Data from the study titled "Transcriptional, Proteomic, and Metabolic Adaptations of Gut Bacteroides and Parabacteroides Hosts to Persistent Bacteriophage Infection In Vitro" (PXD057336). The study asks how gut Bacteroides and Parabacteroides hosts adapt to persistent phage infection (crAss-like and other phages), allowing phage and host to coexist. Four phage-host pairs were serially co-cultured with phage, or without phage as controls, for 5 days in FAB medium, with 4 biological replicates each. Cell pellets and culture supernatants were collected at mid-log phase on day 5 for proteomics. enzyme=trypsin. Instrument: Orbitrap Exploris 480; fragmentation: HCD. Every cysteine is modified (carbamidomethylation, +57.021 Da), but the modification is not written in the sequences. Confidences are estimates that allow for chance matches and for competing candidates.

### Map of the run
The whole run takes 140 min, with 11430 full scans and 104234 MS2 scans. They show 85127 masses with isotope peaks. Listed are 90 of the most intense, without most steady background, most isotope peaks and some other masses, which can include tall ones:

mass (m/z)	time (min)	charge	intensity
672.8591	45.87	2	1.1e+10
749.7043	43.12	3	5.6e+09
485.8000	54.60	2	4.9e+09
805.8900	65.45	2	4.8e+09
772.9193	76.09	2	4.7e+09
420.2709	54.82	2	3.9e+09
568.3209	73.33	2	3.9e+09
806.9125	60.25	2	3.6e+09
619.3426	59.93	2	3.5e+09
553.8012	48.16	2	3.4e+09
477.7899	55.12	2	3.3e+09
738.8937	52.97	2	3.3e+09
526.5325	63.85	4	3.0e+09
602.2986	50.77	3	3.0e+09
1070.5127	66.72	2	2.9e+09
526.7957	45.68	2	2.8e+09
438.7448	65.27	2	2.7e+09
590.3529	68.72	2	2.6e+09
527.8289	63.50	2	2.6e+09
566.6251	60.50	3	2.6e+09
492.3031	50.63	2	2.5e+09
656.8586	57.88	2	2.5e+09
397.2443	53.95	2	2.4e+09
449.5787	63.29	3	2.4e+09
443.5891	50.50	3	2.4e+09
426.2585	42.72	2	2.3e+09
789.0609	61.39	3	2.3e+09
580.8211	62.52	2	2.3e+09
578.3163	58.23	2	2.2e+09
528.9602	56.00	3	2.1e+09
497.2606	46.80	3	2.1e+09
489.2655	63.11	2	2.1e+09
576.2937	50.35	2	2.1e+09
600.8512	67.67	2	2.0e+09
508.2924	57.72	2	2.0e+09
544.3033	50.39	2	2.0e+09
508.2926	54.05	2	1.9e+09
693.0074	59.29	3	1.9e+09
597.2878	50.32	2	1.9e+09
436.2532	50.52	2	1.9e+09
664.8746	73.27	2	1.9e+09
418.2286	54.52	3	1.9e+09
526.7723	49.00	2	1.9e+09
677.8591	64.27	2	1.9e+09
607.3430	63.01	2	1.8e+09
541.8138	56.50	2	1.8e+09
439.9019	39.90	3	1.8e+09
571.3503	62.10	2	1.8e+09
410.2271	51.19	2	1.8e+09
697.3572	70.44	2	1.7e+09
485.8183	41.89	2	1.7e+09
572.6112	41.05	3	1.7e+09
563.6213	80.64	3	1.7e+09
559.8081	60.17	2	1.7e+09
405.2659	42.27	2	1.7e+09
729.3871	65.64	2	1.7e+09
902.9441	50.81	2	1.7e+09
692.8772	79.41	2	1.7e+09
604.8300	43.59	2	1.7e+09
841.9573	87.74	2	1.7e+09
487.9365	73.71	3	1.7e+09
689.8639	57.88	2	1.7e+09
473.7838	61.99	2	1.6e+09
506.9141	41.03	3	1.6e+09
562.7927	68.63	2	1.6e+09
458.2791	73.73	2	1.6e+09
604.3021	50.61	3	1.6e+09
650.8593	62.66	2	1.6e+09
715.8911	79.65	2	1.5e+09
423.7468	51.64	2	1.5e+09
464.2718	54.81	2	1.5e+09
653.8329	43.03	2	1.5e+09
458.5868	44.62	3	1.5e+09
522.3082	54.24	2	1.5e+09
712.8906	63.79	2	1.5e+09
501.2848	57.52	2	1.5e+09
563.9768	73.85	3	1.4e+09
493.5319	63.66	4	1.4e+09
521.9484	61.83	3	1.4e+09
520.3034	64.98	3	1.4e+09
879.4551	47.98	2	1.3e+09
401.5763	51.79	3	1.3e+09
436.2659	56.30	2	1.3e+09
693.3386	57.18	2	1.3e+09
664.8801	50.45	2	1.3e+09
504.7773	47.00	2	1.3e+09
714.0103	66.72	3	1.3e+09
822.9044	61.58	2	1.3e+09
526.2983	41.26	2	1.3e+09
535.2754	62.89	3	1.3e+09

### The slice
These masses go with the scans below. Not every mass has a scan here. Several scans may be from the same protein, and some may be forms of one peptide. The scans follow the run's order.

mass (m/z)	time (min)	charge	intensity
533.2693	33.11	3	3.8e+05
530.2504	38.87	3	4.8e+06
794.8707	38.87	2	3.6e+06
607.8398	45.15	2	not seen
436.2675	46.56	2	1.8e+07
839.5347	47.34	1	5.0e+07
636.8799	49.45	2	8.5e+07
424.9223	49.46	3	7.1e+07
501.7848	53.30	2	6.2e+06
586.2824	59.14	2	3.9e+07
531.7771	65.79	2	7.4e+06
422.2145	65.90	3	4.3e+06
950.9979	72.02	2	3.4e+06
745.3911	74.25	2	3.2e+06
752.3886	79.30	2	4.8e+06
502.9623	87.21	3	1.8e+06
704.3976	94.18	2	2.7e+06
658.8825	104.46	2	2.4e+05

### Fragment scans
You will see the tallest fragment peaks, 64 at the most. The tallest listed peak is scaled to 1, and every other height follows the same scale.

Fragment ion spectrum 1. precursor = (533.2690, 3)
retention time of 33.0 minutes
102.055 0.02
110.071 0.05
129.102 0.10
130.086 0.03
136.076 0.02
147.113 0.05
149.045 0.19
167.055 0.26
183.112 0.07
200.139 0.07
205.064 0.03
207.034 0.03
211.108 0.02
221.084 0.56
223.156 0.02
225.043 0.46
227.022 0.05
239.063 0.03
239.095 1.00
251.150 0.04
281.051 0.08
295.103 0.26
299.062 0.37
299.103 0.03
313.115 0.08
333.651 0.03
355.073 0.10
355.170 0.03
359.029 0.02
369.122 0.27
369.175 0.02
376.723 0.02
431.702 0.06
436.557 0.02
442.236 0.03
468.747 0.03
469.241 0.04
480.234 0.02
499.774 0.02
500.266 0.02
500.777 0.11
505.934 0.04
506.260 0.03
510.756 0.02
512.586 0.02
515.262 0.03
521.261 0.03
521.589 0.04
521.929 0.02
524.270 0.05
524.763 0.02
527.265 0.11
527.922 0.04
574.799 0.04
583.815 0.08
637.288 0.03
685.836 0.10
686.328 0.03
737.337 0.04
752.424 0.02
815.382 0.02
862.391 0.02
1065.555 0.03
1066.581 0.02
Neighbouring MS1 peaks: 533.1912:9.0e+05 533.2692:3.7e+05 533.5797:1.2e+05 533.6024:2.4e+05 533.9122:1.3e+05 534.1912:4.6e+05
Labelled peaks: 527.265 precursor-H2O+++; 129.102 y(1)-H2O; 685.836 y(12)++; 583.815 y(10)++; 200.139 a(2); 147.113 y(1); 524.270 y(9)-H2O++; 469.241 b(5)-CH4SO; 574.799 y(10)-H2O++; 1065.555 y(9); 130.086 y(1)-NH3; 211.108 b(2)-NH3; 102.055 immonium E; 376.723 y(6)++; 136.076 immonium Y; 524.763 y(9)-NH3++; 752.424 y(6)
Candidate: QVGM(ox)TPSEYKEGKK
Chance of being right: 90%

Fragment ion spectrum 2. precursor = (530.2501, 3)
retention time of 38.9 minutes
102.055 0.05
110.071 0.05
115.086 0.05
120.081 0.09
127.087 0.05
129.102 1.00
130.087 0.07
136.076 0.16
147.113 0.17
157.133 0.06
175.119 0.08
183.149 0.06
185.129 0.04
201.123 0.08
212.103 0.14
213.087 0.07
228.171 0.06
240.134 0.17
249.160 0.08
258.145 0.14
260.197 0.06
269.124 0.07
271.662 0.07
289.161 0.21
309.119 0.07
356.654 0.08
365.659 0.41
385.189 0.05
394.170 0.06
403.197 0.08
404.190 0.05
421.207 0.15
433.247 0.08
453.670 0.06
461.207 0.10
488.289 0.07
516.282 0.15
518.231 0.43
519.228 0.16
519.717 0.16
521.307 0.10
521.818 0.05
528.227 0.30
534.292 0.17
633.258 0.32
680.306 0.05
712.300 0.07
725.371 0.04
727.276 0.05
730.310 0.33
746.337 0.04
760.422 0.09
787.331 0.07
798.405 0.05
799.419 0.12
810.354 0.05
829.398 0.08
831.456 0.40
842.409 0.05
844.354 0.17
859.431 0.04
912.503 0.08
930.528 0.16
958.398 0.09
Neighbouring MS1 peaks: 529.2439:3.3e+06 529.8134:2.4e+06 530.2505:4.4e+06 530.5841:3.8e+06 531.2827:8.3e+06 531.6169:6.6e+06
Labelled peaks: 518.231 y(6); 365.659 y(8)++; 730.310 y(8); 633.258 y(7); 528.227 y(12)++; 289.161 y(3); 534.292 b(4); 844.354 y(10); 240.134 b(2)-H2O; 136.076 immonium Y; 519.228 y(12)-H2O++; 519.717 y(12)-NH3++; 516.282 b(4)-H2O; 421.207 b(3); 258.145 b(2); 212.103 internal PN; 461.207 y(5); 958.398 y(11); 403.197 b(3)-H2O; 175.119 y(1); 356.654 y(8)-H2O++; 269.124 internal PNG; 213.087 internal PD; 787.331 y(9); 712.300 y(8)-H2O; 394.170 y(9)++; 404.190 y(4); 102.055 a(1); 842.409 b(8)-NH3; 859.431 b(8)
Candidate: EKYIPNGGPDGGDGGR
Chance of being right: 99%

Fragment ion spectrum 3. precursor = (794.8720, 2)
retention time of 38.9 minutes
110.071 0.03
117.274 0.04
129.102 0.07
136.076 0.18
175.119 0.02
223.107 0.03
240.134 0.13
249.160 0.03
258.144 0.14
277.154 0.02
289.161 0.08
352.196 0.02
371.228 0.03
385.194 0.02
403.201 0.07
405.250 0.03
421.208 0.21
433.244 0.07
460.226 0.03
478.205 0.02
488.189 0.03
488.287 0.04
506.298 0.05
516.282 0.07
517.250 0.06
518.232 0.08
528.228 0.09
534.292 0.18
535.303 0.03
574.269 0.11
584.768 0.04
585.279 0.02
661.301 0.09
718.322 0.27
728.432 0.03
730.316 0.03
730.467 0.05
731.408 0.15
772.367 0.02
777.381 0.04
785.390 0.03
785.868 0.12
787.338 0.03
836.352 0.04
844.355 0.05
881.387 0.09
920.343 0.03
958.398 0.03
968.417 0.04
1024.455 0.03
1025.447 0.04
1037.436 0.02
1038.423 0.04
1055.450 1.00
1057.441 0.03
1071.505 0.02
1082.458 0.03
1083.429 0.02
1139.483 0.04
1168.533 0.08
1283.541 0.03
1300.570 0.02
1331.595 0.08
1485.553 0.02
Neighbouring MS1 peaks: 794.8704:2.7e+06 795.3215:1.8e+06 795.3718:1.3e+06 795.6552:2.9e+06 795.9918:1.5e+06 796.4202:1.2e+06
The same neutral mass as scan 2, at another charge and at about the same time. Recurring here: that scan's y(1), y(3), y(6), y(8), y(9), y(10), y(11) and y(12)++.
Labelled peaks: 1055.450 y(12); 421.208 b(3); 534.292 b(4); 136.076 immonium Y; 258.144 b(2); 240.134 b(2)-H2O; 785.868 precursor-H2O++; 528.228 y(12)++; 518.232 y(6); 1168.533 y(13); 289.161 y(3); 1331.595 y(14); 403.201 b(3)-H2O; 516.282 b(4)-H2O; 506.298 a(4); 844.355 y(10); 584.768 y(13)++; 1038.423 y(12)-NH3; 958.398 y(11); 249.160 internal YI-CO; 730.316 y(8); 787.338 y(9); 785.390 b(7)-NH3; 405.250 internal KYI; 1300.570 b(13); 1037.436 y(12)-H2O; 277.154 internal YI; 1071.505 b(10); 175.119 y(1)
Candidate: EKYIPNGGPDGGDGGR
Chance of being right: 99%

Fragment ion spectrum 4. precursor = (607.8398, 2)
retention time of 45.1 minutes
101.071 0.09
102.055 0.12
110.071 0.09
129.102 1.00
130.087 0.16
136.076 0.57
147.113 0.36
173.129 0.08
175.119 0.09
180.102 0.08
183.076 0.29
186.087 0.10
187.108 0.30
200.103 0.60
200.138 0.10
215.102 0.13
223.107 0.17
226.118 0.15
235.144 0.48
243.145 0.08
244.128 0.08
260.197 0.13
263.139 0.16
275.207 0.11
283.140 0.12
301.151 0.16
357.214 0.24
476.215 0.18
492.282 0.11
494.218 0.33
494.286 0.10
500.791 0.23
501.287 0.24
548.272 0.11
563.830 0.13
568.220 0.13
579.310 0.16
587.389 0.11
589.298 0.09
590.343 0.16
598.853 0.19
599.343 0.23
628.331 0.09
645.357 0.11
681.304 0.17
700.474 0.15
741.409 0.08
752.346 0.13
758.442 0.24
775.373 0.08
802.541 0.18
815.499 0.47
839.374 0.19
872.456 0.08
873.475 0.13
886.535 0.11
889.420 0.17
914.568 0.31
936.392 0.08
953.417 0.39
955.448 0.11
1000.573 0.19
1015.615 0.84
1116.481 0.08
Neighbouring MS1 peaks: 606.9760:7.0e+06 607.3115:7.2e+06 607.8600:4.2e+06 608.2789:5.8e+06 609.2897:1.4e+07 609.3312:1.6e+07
Labelled peaks: 129.102 y(1)-H2O; 147.113 y(1); 187.108 a(2); 758.442 y(6); 500.791 y(8)++; 1000.573 y(8); 301.151 a(3); 130.087 y(1)-NH3; 215.102 b(2); 260.197 y(2); 102.055 immonium E; 886.535 y(7); 492.282 y(8)-NH3++; 645.357 y(5); 101.071 immonium Q; 628.331 y(5)-NH3; 741.409 y(6)-NH3
Candidate: DVNKLQQELK
Chance of being right: 99%
Likely interfering peptide: AQTVDLAQIKK (2+), giving 200.103 b(2); 275.207 y(2); 587.389 y(5); 700.474 y(6); 815.499 y(7); 914.568 y(8); 1015.615 y(9)

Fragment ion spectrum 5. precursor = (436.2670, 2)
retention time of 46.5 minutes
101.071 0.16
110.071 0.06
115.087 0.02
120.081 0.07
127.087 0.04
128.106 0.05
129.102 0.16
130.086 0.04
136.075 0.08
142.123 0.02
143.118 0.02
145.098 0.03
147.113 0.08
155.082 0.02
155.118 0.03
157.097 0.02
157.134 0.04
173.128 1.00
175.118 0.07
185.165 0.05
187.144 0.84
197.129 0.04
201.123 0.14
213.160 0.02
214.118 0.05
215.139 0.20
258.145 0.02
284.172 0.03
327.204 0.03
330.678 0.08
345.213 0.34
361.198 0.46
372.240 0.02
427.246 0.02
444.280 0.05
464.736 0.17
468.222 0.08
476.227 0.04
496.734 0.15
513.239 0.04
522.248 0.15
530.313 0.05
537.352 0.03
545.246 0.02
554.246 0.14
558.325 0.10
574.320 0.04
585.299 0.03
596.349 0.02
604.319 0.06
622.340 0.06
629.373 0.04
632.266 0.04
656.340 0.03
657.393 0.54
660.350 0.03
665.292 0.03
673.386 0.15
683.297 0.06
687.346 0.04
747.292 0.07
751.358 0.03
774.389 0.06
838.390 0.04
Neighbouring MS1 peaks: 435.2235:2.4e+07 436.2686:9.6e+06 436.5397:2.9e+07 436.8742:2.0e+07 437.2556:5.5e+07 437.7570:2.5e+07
Labelled peaks: 187.144 a(2); 657.393 y(6); 345.213 y(3); 215.139 b(2); 129.102 y(1)-H2O; 558.325 y(5); 147.113 y(1); 444.280 y(4); 197.129 b(2)-H2O; 130.086 y(1)-NH3; 327.204 y(3)-H2O
Candidate: TIVNVPTK
Chance of being right: 99%

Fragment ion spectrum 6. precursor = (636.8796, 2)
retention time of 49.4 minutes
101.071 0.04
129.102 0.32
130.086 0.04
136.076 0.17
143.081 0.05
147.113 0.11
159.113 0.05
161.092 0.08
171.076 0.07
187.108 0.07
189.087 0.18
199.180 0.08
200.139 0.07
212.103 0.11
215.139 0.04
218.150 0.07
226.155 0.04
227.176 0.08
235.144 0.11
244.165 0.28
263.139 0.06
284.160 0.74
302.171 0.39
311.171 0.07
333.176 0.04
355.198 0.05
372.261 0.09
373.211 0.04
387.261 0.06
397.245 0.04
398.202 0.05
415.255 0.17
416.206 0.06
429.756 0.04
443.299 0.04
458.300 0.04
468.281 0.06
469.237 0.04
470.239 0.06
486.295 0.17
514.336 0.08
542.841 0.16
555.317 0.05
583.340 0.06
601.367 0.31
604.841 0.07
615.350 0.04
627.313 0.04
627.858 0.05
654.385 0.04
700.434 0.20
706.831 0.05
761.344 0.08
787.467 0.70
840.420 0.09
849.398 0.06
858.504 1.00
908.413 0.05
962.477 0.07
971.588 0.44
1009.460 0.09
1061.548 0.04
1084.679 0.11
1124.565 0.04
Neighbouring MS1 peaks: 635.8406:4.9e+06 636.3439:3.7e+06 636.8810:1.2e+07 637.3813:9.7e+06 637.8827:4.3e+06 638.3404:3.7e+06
Labelled peaks: 858.504 y(9); 284.160 b(3)-H2O; 787.467 y(8); 971.588 y(10); 302.171 b(3); 129.102 y(1)-H2O; 601.367 y(6); 244.165 y(2); 700.434 y(7); 189.087 b(2); 415.255 b(4); 486.295 b(5); 542.841 y(11)++; 1084.679 y(11); 147.113 y(1); 372.261 y(3); 161.092 a(2); 199.180 internal LL-CO; 514.336 y(5); 227.176 internal LL; 187.108 internal SV; 171.076 b(2)-H2O; 200.139 internal AK; 468.281 b(5)-H2O; 387.261 a(4); 555.317 b(6)-H2O; 143.081 internal AA; 159.113 internal SV-CO; 226.155 y(2)-H2O; 429.756 y(9)++; 130.086 y(1)-NH3; 397.245 b(4)-H2O; 215.139 internal TL; 443.299 y(4); 654.385 b(7)-H2O; 458.300 a(5)
Candidate: STLLASVSAAKPK
Chance of being right: 99%

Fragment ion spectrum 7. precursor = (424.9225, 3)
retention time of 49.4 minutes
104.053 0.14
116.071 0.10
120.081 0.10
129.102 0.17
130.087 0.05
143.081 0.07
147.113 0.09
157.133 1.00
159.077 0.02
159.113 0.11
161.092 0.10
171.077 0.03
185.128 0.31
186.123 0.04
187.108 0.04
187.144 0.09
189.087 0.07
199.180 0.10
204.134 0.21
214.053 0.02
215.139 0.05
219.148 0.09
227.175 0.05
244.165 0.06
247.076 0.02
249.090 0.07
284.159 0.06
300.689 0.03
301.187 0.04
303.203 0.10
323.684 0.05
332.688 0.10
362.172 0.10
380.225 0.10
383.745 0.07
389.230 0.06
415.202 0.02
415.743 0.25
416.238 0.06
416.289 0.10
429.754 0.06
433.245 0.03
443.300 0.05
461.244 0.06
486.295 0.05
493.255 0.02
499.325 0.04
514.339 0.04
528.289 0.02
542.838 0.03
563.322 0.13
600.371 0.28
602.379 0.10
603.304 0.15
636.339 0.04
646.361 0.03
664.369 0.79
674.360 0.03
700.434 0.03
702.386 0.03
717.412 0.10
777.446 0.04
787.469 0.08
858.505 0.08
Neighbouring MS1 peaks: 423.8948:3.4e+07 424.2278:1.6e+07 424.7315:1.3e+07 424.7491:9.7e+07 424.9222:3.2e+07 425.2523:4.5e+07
The same neutral mass as scan 6, at another charge and at about the same time. Recurring here: that scan's y(2), y(4), y(5), y(7), y(8), y(9), y(9)++ and y(11)++.
Labelled peaks: 129.102 y(1)-H2O; 161.092 a(2); 147.113 y(1); 858.505 y(9); 787.469 y(8); 189.087 b(2); 244.165 y(2); 284.159 b(3)-H2O; 429.754 y(9)++; 443.300 y(4); 486.295 b(5); 130.087 y(1)-NH3; 514.339 y(5); 301.187 y(6)++; 700.434 y(7); 171.077 b(2)-H2O; 542.838 y(11)++
Candidate: STLLASVSAAKPK
Chance of being right: 90%
Likely interfering peptide: ALTM(ox)LVGK (2+), giving 185.128 b(2); 204.134 y(2); 303.203 y(3); 416.289 y(4); 563.322 y(5); 664.369 y(6); 702.386 b(7)

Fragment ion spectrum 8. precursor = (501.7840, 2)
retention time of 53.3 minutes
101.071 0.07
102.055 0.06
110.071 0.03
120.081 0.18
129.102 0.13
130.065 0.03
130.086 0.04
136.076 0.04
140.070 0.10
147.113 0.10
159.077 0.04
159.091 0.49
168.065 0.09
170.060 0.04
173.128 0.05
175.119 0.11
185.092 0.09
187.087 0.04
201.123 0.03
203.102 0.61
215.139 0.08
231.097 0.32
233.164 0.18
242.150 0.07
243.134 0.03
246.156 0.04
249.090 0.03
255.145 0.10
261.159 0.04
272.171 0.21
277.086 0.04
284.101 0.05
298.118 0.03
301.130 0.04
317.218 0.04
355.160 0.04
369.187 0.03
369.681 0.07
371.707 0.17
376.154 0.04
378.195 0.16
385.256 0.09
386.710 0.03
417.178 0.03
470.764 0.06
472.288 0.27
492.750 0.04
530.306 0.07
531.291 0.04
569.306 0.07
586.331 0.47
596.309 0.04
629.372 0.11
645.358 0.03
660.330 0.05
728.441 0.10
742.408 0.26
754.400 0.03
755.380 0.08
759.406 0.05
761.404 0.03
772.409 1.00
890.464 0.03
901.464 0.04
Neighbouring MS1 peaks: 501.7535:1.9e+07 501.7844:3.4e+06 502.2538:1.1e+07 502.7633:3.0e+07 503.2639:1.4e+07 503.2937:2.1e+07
Labelled peaks: 742.408 y(6); 120.081 immonium F; 233.164 a(2); 371.707 y(6)++; 129.102 y(1)-H2O; 147.113 y(1); 101.071 immonium Q; 102.055 immonium E; 261.159 b(2); 130.086 y(1)-NH3; 645.358 y(5)
Candidate: IFPEQLQK
Chance of being right: 90%
Likely interfering peptide: TEWNSLPR (2+), giving 175.119 y(1); 231.097 b(2); 272.171 y(2); 385.256 y(3); 417.178 b(3); 472.288 y(4); 586.331 y(5); 772.409 y(6)

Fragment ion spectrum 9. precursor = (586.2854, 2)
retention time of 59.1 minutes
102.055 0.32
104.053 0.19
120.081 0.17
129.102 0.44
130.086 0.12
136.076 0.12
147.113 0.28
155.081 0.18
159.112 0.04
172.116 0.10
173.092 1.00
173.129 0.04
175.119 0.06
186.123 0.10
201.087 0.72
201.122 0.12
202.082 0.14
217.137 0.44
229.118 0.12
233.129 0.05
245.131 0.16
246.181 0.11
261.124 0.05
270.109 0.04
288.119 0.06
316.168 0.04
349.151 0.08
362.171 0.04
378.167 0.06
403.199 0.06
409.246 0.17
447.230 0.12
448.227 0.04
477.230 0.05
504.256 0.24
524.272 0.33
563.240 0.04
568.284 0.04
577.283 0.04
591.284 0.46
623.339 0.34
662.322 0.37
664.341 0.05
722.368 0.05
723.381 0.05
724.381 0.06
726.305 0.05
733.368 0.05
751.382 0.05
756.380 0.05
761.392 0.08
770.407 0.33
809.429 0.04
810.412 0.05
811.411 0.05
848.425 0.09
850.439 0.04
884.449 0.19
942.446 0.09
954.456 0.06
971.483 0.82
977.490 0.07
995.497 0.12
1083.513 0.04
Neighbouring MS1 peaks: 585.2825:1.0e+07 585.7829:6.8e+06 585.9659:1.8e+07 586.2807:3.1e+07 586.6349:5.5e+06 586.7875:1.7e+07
Labelled peaks: 173.092 a(2); 971.483 y(8); 201.087 b(2); 129.102 y(1)-H2O; 623.339 y(5); 524.272 y(4); 770.407 y(6); 102.055 immonium E; 147.113 y(1); 884.449 y(7); 409.246 y(3); 120.081 immonium F; 202.082 internal SN; 130.086 y(1)-NH3; 136.076 immonium Y; 246.181 y(2); 349.151 internal SNF; 954.456 y(8)-NH3; 288.119 b(3); 378.167 internal VDY; 577.283 precursor-H2O++; 362.171 internal FVD; 270.109 b(3)-H2O
Candidate: AESNFVDYVK
Chance of being right: 99%
Likely interfering peptide: MLAGKPYFSVASGGGTGR (3+), giving 175.119 y(1); 245.131 b(2); 316.168 b(3); 447.230 y(5); 504.256 y(6); 591.284 y(7); 662.322 y(8); 761.392 y(9); 848.425 y(10); 995.497 b(9)

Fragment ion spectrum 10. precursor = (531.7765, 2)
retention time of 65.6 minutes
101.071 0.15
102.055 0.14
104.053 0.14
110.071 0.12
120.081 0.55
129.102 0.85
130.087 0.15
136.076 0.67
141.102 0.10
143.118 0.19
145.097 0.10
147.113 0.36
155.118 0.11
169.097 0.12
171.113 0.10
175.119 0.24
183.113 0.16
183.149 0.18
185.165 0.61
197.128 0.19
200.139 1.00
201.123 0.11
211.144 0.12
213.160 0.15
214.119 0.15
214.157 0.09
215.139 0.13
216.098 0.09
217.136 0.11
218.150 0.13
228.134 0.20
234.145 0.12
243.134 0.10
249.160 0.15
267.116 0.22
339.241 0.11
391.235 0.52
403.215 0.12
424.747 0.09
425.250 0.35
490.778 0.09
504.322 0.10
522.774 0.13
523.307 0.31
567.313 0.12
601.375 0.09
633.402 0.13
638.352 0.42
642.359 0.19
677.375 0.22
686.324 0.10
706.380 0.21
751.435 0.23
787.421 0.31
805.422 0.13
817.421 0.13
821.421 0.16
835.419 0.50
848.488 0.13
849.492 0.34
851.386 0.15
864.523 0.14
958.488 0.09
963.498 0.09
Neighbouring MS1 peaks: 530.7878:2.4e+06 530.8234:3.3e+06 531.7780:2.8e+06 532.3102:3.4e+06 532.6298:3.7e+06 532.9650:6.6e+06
Labelled peaks: 200.139 a(2); 129.102 y(1)-H2O; 120.081 immonium F; 391.235 y(3); 835.419 y(7); 147.113 y(1); 706.380 y(6); 228.134 b(2); 130.087 y(1)-NH3; 102.055 immonium E; 522.774 precursor-H2O++; 504.322 y(4)
Candidate: NIESDIPFK
Chance of being right: 99%

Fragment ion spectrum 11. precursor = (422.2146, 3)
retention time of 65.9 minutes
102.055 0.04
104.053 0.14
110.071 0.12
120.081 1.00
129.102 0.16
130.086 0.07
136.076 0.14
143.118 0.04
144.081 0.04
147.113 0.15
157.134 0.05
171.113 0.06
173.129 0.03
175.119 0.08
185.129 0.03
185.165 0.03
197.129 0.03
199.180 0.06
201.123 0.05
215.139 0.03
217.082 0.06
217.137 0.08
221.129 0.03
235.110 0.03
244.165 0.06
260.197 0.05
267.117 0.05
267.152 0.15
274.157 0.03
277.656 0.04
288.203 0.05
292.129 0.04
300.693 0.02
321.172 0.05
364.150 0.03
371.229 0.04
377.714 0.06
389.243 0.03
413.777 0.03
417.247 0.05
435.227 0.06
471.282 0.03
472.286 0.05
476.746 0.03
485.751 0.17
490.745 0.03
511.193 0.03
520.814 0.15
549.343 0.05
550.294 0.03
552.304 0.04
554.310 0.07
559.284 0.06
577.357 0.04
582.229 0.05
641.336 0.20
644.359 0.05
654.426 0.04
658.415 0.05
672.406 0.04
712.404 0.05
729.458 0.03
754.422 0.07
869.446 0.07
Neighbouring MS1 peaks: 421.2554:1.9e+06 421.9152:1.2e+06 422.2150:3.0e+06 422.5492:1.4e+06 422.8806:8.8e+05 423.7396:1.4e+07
Labelled peaks: 120.081 immonium F; 641.336 y(5); 485.751 y(8)++; 267.152 a(2); 110.071 immonium H; 175.119 y(1); 869.446 y(7); 754.422 y(6); 554.310 y(4); 217.082 internal TD; 559.284 y(9)++; 377.714 y(6)++; 435.227 y(7)++; 288.203 y(2); 417.247 y(3); 201.123 internal IS; 321.172 y(5)++; 277.656 y(4)++; 102.055 immonium E; 173.129 internal IS-CO; 476.746 y(8)-H2O++; 364.150 internal FTD
Candidate: FFTDISHELR
Chance of being right: 99%

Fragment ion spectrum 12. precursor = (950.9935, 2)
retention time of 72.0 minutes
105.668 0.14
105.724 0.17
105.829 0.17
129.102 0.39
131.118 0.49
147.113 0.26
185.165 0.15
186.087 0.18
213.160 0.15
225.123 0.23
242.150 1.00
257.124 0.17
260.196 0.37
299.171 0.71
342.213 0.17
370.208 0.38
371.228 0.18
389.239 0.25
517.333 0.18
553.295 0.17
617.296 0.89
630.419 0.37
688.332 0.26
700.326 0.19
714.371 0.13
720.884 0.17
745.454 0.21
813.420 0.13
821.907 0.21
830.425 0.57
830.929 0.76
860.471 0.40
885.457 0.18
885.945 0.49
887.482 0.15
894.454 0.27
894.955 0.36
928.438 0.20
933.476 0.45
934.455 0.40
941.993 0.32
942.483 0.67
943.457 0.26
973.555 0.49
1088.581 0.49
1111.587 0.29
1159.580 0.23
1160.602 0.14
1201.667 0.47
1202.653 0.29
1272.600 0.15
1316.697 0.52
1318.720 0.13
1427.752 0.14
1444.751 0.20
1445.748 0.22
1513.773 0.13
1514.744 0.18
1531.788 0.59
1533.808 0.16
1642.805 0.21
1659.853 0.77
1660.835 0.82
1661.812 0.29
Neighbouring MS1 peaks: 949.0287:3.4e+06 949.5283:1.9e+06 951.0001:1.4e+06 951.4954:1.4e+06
Labelled peaks: 242.150 b(2); 1659.853 y(15); 830.929 y(15)++ M+1; 299.171 b(3); 942.483 precursor-NH3++; 1531.788 y(13); 830.425 y(15)++; 1316.697 y(11); 1088.581 y(9); 885.945 y(16)-NH3++; 973.555 y(8); 1201.667 y(10); 860.471 y(7); 129.102 y(1)-H2O; 370.208 b(4); 630.419 y(5); 260.196 y(2); 894.955 y(16)++ M+1; 941.993 precursor-H2O++; 894.454 y(16)++; 147.113 y(1); 389.239 y(3); 225.123 b(2)-NH3; 1445.748 y(12) M+1; 821.907 y(15)-NH3++; 1642.805 y(15)-NH3; 1444.751 y(12); 928.438 b(9); 700.326 b(7); 186.087 internal QG; 371.228 y(3)-H2O; 885.457 y(16)-H2O++; 517.333 y(4); 342.213 a(4); 257.124 internal QGA; 1513.773 y(13)-H2O; 714.371 y(12)-NH3++
Candidate: IQGASQDLDIDDLKELK
Chance of being right: 99%

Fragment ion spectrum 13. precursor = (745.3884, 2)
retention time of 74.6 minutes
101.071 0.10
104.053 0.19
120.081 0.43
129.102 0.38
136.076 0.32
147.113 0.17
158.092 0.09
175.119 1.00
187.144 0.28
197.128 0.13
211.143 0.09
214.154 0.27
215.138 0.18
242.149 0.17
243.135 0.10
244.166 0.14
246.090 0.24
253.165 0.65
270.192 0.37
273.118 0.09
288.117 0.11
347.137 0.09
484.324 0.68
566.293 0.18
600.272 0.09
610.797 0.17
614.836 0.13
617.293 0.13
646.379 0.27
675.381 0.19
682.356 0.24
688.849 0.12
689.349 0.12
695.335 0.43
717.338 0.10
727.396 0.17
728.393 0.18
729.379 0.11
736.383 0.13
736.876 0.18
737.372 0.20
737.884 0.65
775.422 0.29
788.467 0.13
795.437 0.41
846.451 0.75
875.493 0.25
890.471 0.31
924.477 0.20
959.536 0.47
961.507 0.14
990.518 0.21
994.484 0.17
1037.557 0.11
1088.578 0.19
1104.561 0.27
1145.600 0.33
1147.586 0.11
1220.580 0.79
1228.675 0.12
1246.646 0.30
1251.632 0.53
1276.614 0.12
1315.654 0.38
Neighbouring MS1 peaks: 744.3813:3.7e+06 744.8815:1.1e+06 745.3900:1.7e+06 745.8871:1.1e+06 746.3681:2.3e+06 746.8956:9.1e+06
Labelled peaks: 175.119 y(1); 1220.580 y(9); 253.165 b(2)-NH3; 1315.654 b(10); 270.192 b(2); 136.076 immonium Y; 875.493 b(7); 737.372 precursor-NH3++ M+1; 736.876 precursor-NH3++; 610.797 y(9)++; 736.383 precursor-H2O++; 101.071 immonium Q; 158.092 y(1)-NH3
Candidate: RLAYRQSYYNR
Chance of being right: 20%
Lower-ranked matches: LRAYRQSYYNR [10%]
These differ by one swap of neighbours.

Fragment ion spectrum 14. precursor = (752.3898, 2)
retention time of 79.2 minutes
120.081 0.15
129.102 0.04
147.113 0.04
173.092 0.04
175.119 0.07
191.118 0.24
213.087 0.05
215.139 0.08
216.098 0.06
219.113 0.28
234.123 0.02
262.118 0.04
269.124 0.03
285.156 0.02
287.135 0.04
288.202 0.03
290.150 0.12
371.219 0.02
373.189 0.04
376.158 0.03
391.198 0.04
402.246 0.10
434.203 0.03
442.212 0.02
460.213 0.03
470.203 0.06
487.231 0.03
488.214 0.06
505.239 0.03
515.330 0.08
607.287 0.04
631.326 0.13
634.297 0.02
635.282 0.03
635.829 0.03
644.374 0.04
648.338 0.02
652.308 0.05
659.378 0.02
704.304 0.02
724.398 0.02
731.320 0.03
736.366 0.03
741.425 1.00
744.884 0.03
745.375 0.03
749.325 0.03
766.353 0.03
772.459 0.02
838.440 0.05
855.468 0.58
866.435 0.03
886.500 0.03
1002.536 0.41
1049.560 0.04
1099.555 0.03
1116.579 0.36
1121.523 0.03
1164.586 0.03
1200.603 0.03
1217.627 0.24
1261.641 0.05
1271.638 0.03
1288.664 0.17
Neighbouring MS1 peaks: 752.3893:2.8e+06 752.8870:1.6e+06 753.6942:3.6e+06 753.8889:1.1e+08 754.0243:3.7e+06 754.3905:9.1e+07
Labelled peaks: 631.326 y(11)++; 215.139 a(2); 1261.641 y(11); 129.102 y(1)-H2O; 147.113 y(1); 1049.560 y(9); 886.500 y(8); 1164.586 y(10); 659.378 y(6); 772.459 y(7)
Candidate: ELPDYNLQALAEK
Chance of being right: 90%

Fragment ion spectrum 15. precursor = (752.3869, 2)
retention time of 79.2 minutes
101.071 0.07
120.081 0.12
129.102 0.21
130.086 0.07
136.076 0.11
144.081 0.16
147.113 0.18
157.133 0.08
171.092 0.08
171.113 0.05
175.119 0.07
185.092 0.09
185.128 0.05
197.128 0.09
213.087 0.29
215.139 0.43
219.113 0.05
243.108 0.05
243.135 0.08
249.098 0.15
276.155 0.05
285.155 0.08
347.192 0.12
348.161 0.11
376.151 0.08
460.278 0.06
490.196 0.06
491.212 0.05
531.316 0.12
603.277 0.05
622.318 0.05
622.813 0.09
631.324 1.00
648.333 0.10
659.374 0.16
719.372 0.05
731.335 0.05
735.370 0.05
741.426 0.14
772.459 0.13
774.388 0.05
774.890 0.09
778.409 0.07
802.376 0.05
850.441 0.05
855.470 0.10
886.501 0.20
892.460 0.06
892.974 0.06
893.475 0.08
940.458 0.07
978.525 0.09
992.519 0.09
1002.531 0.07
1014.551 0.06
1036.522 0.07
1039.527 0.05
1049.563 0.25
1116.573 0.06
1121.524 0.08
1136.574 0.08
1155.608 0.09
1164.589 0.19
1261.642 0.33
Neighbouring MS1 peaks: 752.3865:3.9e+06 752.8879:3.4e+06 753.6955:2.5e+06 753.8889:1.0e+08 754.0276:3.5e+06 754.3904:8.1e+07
The same precursor as scan 14 and at about the same time. Shared peaks include scan 14's y(1), y(6), y(7), y(8), y(9), y(10), y(11) and y(11)++.
Labelled peaks: 631.324 y(11)++; 215.139 a(2); 1261.642 y(11); 213.087 internal PD; 1049.563 y(9); 129.102 y(1)-H2O; 886.501 y(8); 1164.589 y(10); 147.113 y(1); 659.374 y(6); 772.459 y(7); 347.192 y(3); 531.316 y(5); 136.076 immonium Y; 622.813 y(11)-NH3++; 185.092 internal PD-CO; 243.135 b(2); 376.151 internal PDY; 157.133 internal AL-CO; 130.086 y(1)-NH3; 101.071 immonium Q; 490.196 internal PDYN; 460.278 y(4); 622.318 y(11)-H2O++; 276.155 y(2); 603.277 internal PDYNL; 731.335 internal PDYNLQ; 185.128 internal AL
Candidate: ELPDYNLQALAEK
Chance of being right: 99%
Likely interfering peptide: GVQVESWAPFAEGK (2+), giving 285.155 b(3); 648.333 y(6); 719.372 y(7); 1121.524 y(10)

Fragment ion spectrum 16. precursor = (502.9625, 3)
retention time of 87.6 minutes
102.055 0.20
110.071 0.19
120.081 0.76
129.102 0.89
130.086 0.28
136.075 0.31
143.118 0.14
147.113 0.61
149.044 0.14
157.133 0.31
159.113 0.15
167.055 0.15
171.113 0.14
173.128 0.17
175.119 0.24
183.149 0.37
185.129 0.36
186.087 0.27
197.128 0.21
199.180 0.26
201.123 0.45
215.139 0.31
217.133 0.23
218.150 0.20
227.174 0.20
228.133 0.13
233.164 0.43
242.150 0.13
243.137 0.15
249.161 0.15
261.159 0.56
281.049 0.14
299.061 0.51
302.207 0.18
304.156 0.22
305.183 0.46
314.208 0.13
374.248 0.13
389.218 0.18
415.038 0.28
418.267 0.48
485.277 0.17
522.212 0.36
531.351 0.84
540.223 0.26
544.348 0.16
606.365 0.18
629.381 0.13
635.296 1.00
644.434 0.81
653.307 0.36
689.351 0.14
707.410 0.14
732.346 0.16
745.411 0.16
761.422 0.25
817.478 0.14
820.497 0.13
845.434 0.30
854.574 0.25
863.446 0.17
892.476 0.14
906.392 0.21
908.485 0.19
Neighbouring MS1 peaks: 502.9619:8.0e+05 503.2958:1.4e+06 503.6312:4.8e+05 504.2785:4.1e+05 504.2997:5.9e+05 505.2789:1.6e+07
Labelled peaks: 635.296 b(5)-H2O; 129.102 y(1)-H2O; 531.351 y(5); 644.434 y(6); 147.113 y(1); 418.267 y(4); 305.183 y(3); 201.123 y(2)-NH3; 653.307 b(5); 522.212 b(4)-H2O; 215.139 a(2); 845.434 b(7)-H2O; 130.086 y(1)-NH3; 199.180 internal II-CO; 540.223 b(4); 854.574 y(8); 218.150 y(2); 227.174 internal II; 102.055 a(1); 110.071 immonium H; 863.446 b(7); 732.346 b(6)-H2O; 544.348 y(10)-NH3++; 243.137 b(2); 314.208 y(6)-NH3++
Candidate: EICHIPIILLSAK
Chance of being right: 99%

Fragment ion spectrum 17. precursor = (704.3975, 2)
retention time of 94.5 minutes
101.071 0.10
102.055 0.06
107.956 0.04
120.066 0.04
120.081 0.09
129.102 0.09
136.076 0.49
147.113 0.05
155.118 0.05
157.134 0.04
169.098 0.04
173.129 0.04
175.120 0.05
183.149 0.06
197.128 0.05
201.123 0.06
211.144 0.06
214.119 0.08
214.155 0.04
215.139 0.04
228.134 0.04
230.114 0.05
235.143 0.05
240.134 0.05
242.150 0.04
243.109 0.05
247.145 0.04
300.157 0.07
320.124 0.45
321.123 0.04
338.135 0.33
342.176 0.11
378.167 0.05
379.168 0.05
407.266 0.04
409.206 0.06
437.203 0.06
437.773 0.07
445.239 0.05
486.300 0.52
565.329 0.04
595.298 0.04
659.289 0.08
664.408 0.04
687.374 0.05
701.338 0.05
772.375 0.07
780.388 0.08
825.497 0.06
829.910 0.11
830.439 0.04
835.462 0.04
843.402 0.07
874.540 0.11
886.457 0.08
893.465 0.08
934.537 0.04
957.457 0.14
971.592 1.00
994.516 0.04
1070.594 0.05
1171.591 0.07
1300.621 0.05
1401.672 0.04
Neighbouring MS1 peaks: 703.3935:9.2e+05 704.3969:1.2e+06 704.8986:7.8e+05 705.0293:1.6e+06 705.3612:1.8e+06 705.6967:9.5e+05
Labelled peaks: 971.592 y(9); 486.300 y(9)++; 136.076 immonium Y; 320.124 b(3)-H2O; 338.135 b(3); 874.540 y(8); 120.081 immonium F; 129.102 y(1)-H2O; 437.773 y(8)++; 211.144 internal PI; 437.203 b(4); 183.149 internal PI-CO; 409.206 a(4); 147.113 y(1); 197.128 internal VP; 247.145 internal VF; 565.329 y(5); 407.266 internal VPPI; 664.408 y(6)
Candidate: SSYVPPIVFTGLK
Chance of being right: 99%
Likely interfering peptide: VNQIGSLTETLNAIEM(ox)AHR (3+), giving 175.120 y(1); 214.119 b(2); 342.176 b(3); 659.289 y(5); 772.375 y(6); 957.457 y(8); 1171.591 y(10); 1401.672 y(12)

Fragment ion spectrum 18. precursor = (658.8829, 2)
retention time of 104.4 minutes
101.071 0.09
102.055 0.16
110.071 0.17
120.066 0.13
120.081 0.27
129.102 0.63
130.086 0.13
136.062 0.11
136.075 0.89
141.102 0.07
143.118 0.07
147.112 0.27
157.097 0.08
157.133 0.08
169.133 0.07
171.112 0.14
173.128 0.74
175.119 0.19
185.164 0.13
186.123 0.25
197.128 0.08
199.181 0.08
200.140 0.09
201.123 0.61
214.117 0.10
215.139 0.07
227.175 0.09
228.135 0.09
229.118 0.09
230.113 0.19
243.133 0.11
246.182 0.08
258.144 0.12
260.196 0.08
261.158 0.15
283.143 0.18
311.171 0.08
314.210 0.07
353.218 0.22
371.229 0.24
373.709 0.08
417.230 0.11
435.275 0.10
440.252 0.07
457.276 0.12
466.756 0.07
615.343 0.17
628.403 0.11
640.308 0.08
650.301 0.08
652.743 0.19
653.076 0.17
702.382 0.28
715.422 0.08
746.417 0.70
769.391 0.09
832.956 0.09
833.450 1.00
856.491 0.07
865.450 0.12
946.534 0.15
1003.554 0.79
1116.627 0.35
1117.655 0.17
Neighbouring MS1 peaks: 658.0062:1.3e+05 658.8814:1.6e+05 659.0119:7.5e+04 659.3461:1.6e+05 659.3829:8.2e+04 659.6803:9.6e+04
Labelled peaks: 833.450 y(7); 1003.554 y(9); 173.128 a(2); 746.417 y(6); 201.123 b(2); 1116.627 y(10); 120.081 immonium F; 371.229 b(4); 353.218 b(4)-H2O; 175.119 y(1); 946.534 y(8); 261.158 internal FI; 171.112 internal IG; 258.144 internal GLS; 417.230 y(7)++; 435.275 y(3); 227.175 internal II; 197.128 internal PV; 199.181 internal II-CO; 373.709 y(6)++; 143.118 internal IG-CO; 314.210 b(3); 169.133 internal PV-CO
Candidate: SIIGLSPVDFIR
Chance of being right: 99%

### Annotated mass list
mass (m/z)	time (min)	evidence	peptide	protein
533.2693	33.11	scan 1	QVGM(ox)TPSEYKEGKK	histidine kinase (A0AAQ0LQS0)
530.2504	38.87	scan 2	EKYIPNGGPDGGDGGR	obgE
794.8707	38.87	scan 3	EKYIPNGGPDGGDGGR	obgE
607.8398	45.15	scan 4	DVNKLQQELK	obgE
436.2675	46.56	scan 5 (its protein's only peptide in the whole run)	TIVNVPTK	YitT family protein (A0A139LFP7) (rests on one peptide)
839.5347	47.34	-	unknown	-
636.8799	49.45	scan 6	STLLASVSAAKPK	obgE
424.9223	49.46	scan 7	STLLASVSAAKPK	obgE
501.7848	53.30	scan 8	IFPEQLQK	histidine kinase (A0AAQ0LQS0)
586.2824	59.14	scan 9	AESNFVDYVK	obgE
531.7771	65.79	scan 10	NIESDIPFK	histidine kinase (A0AAQ0LQS0)
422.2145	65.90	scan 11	FFTDISHELR	histidine kinase (A0AAQ0LQS0)
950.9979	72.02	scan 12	IQGASQDLDIDDLKELK	histidine kinase (A0AAQ0LQS0)
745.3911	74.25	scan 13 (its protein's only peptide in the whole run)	RLAYRQSYYNR (only a guess)	RagB/SusD family nutrient uptake outer membrane protein (A0A6I0M455), if the peptide is right (rests on one peptide)
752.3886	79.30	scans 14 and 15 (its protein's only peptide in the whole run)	ELPDYNLQALAEK	Glycosyl hydrolase family 92 (A0A6N2X6I7) (rests on one peptide)
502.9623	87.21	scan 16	EICHIPIILLSAK	histidine kinase (A0AAQ0LQS0)
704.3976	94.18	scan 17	SSYVPPIVFTGLK	histidine kinase (A0AAQ0LQS0)
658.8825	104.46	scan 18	SIIGLSPVDFIR	histidine kinase (A0AAQ0LQS0)

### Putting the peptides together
- Scans 1, 8, 10, 11, 12, 16, 17 and 18: 8 peptides of histidine kinase (DWX27_08625, A0AAQ0LQS0, Bacteroides intestinalis). These scans cover residues 211-219, 759-796, 928-937, 1259-1271, 1387-1398 and 1438-1451 of its 1451 residues.
- Scans 2, 3, 4, 6, 7 and 9: 4 peptides of GTPase Obg (obgE, A0A4V1YUP9, Bacteroides intestinalis). These scans cover residues 2-11, 29-44, 176-188 and 344-353 of its 390 residues.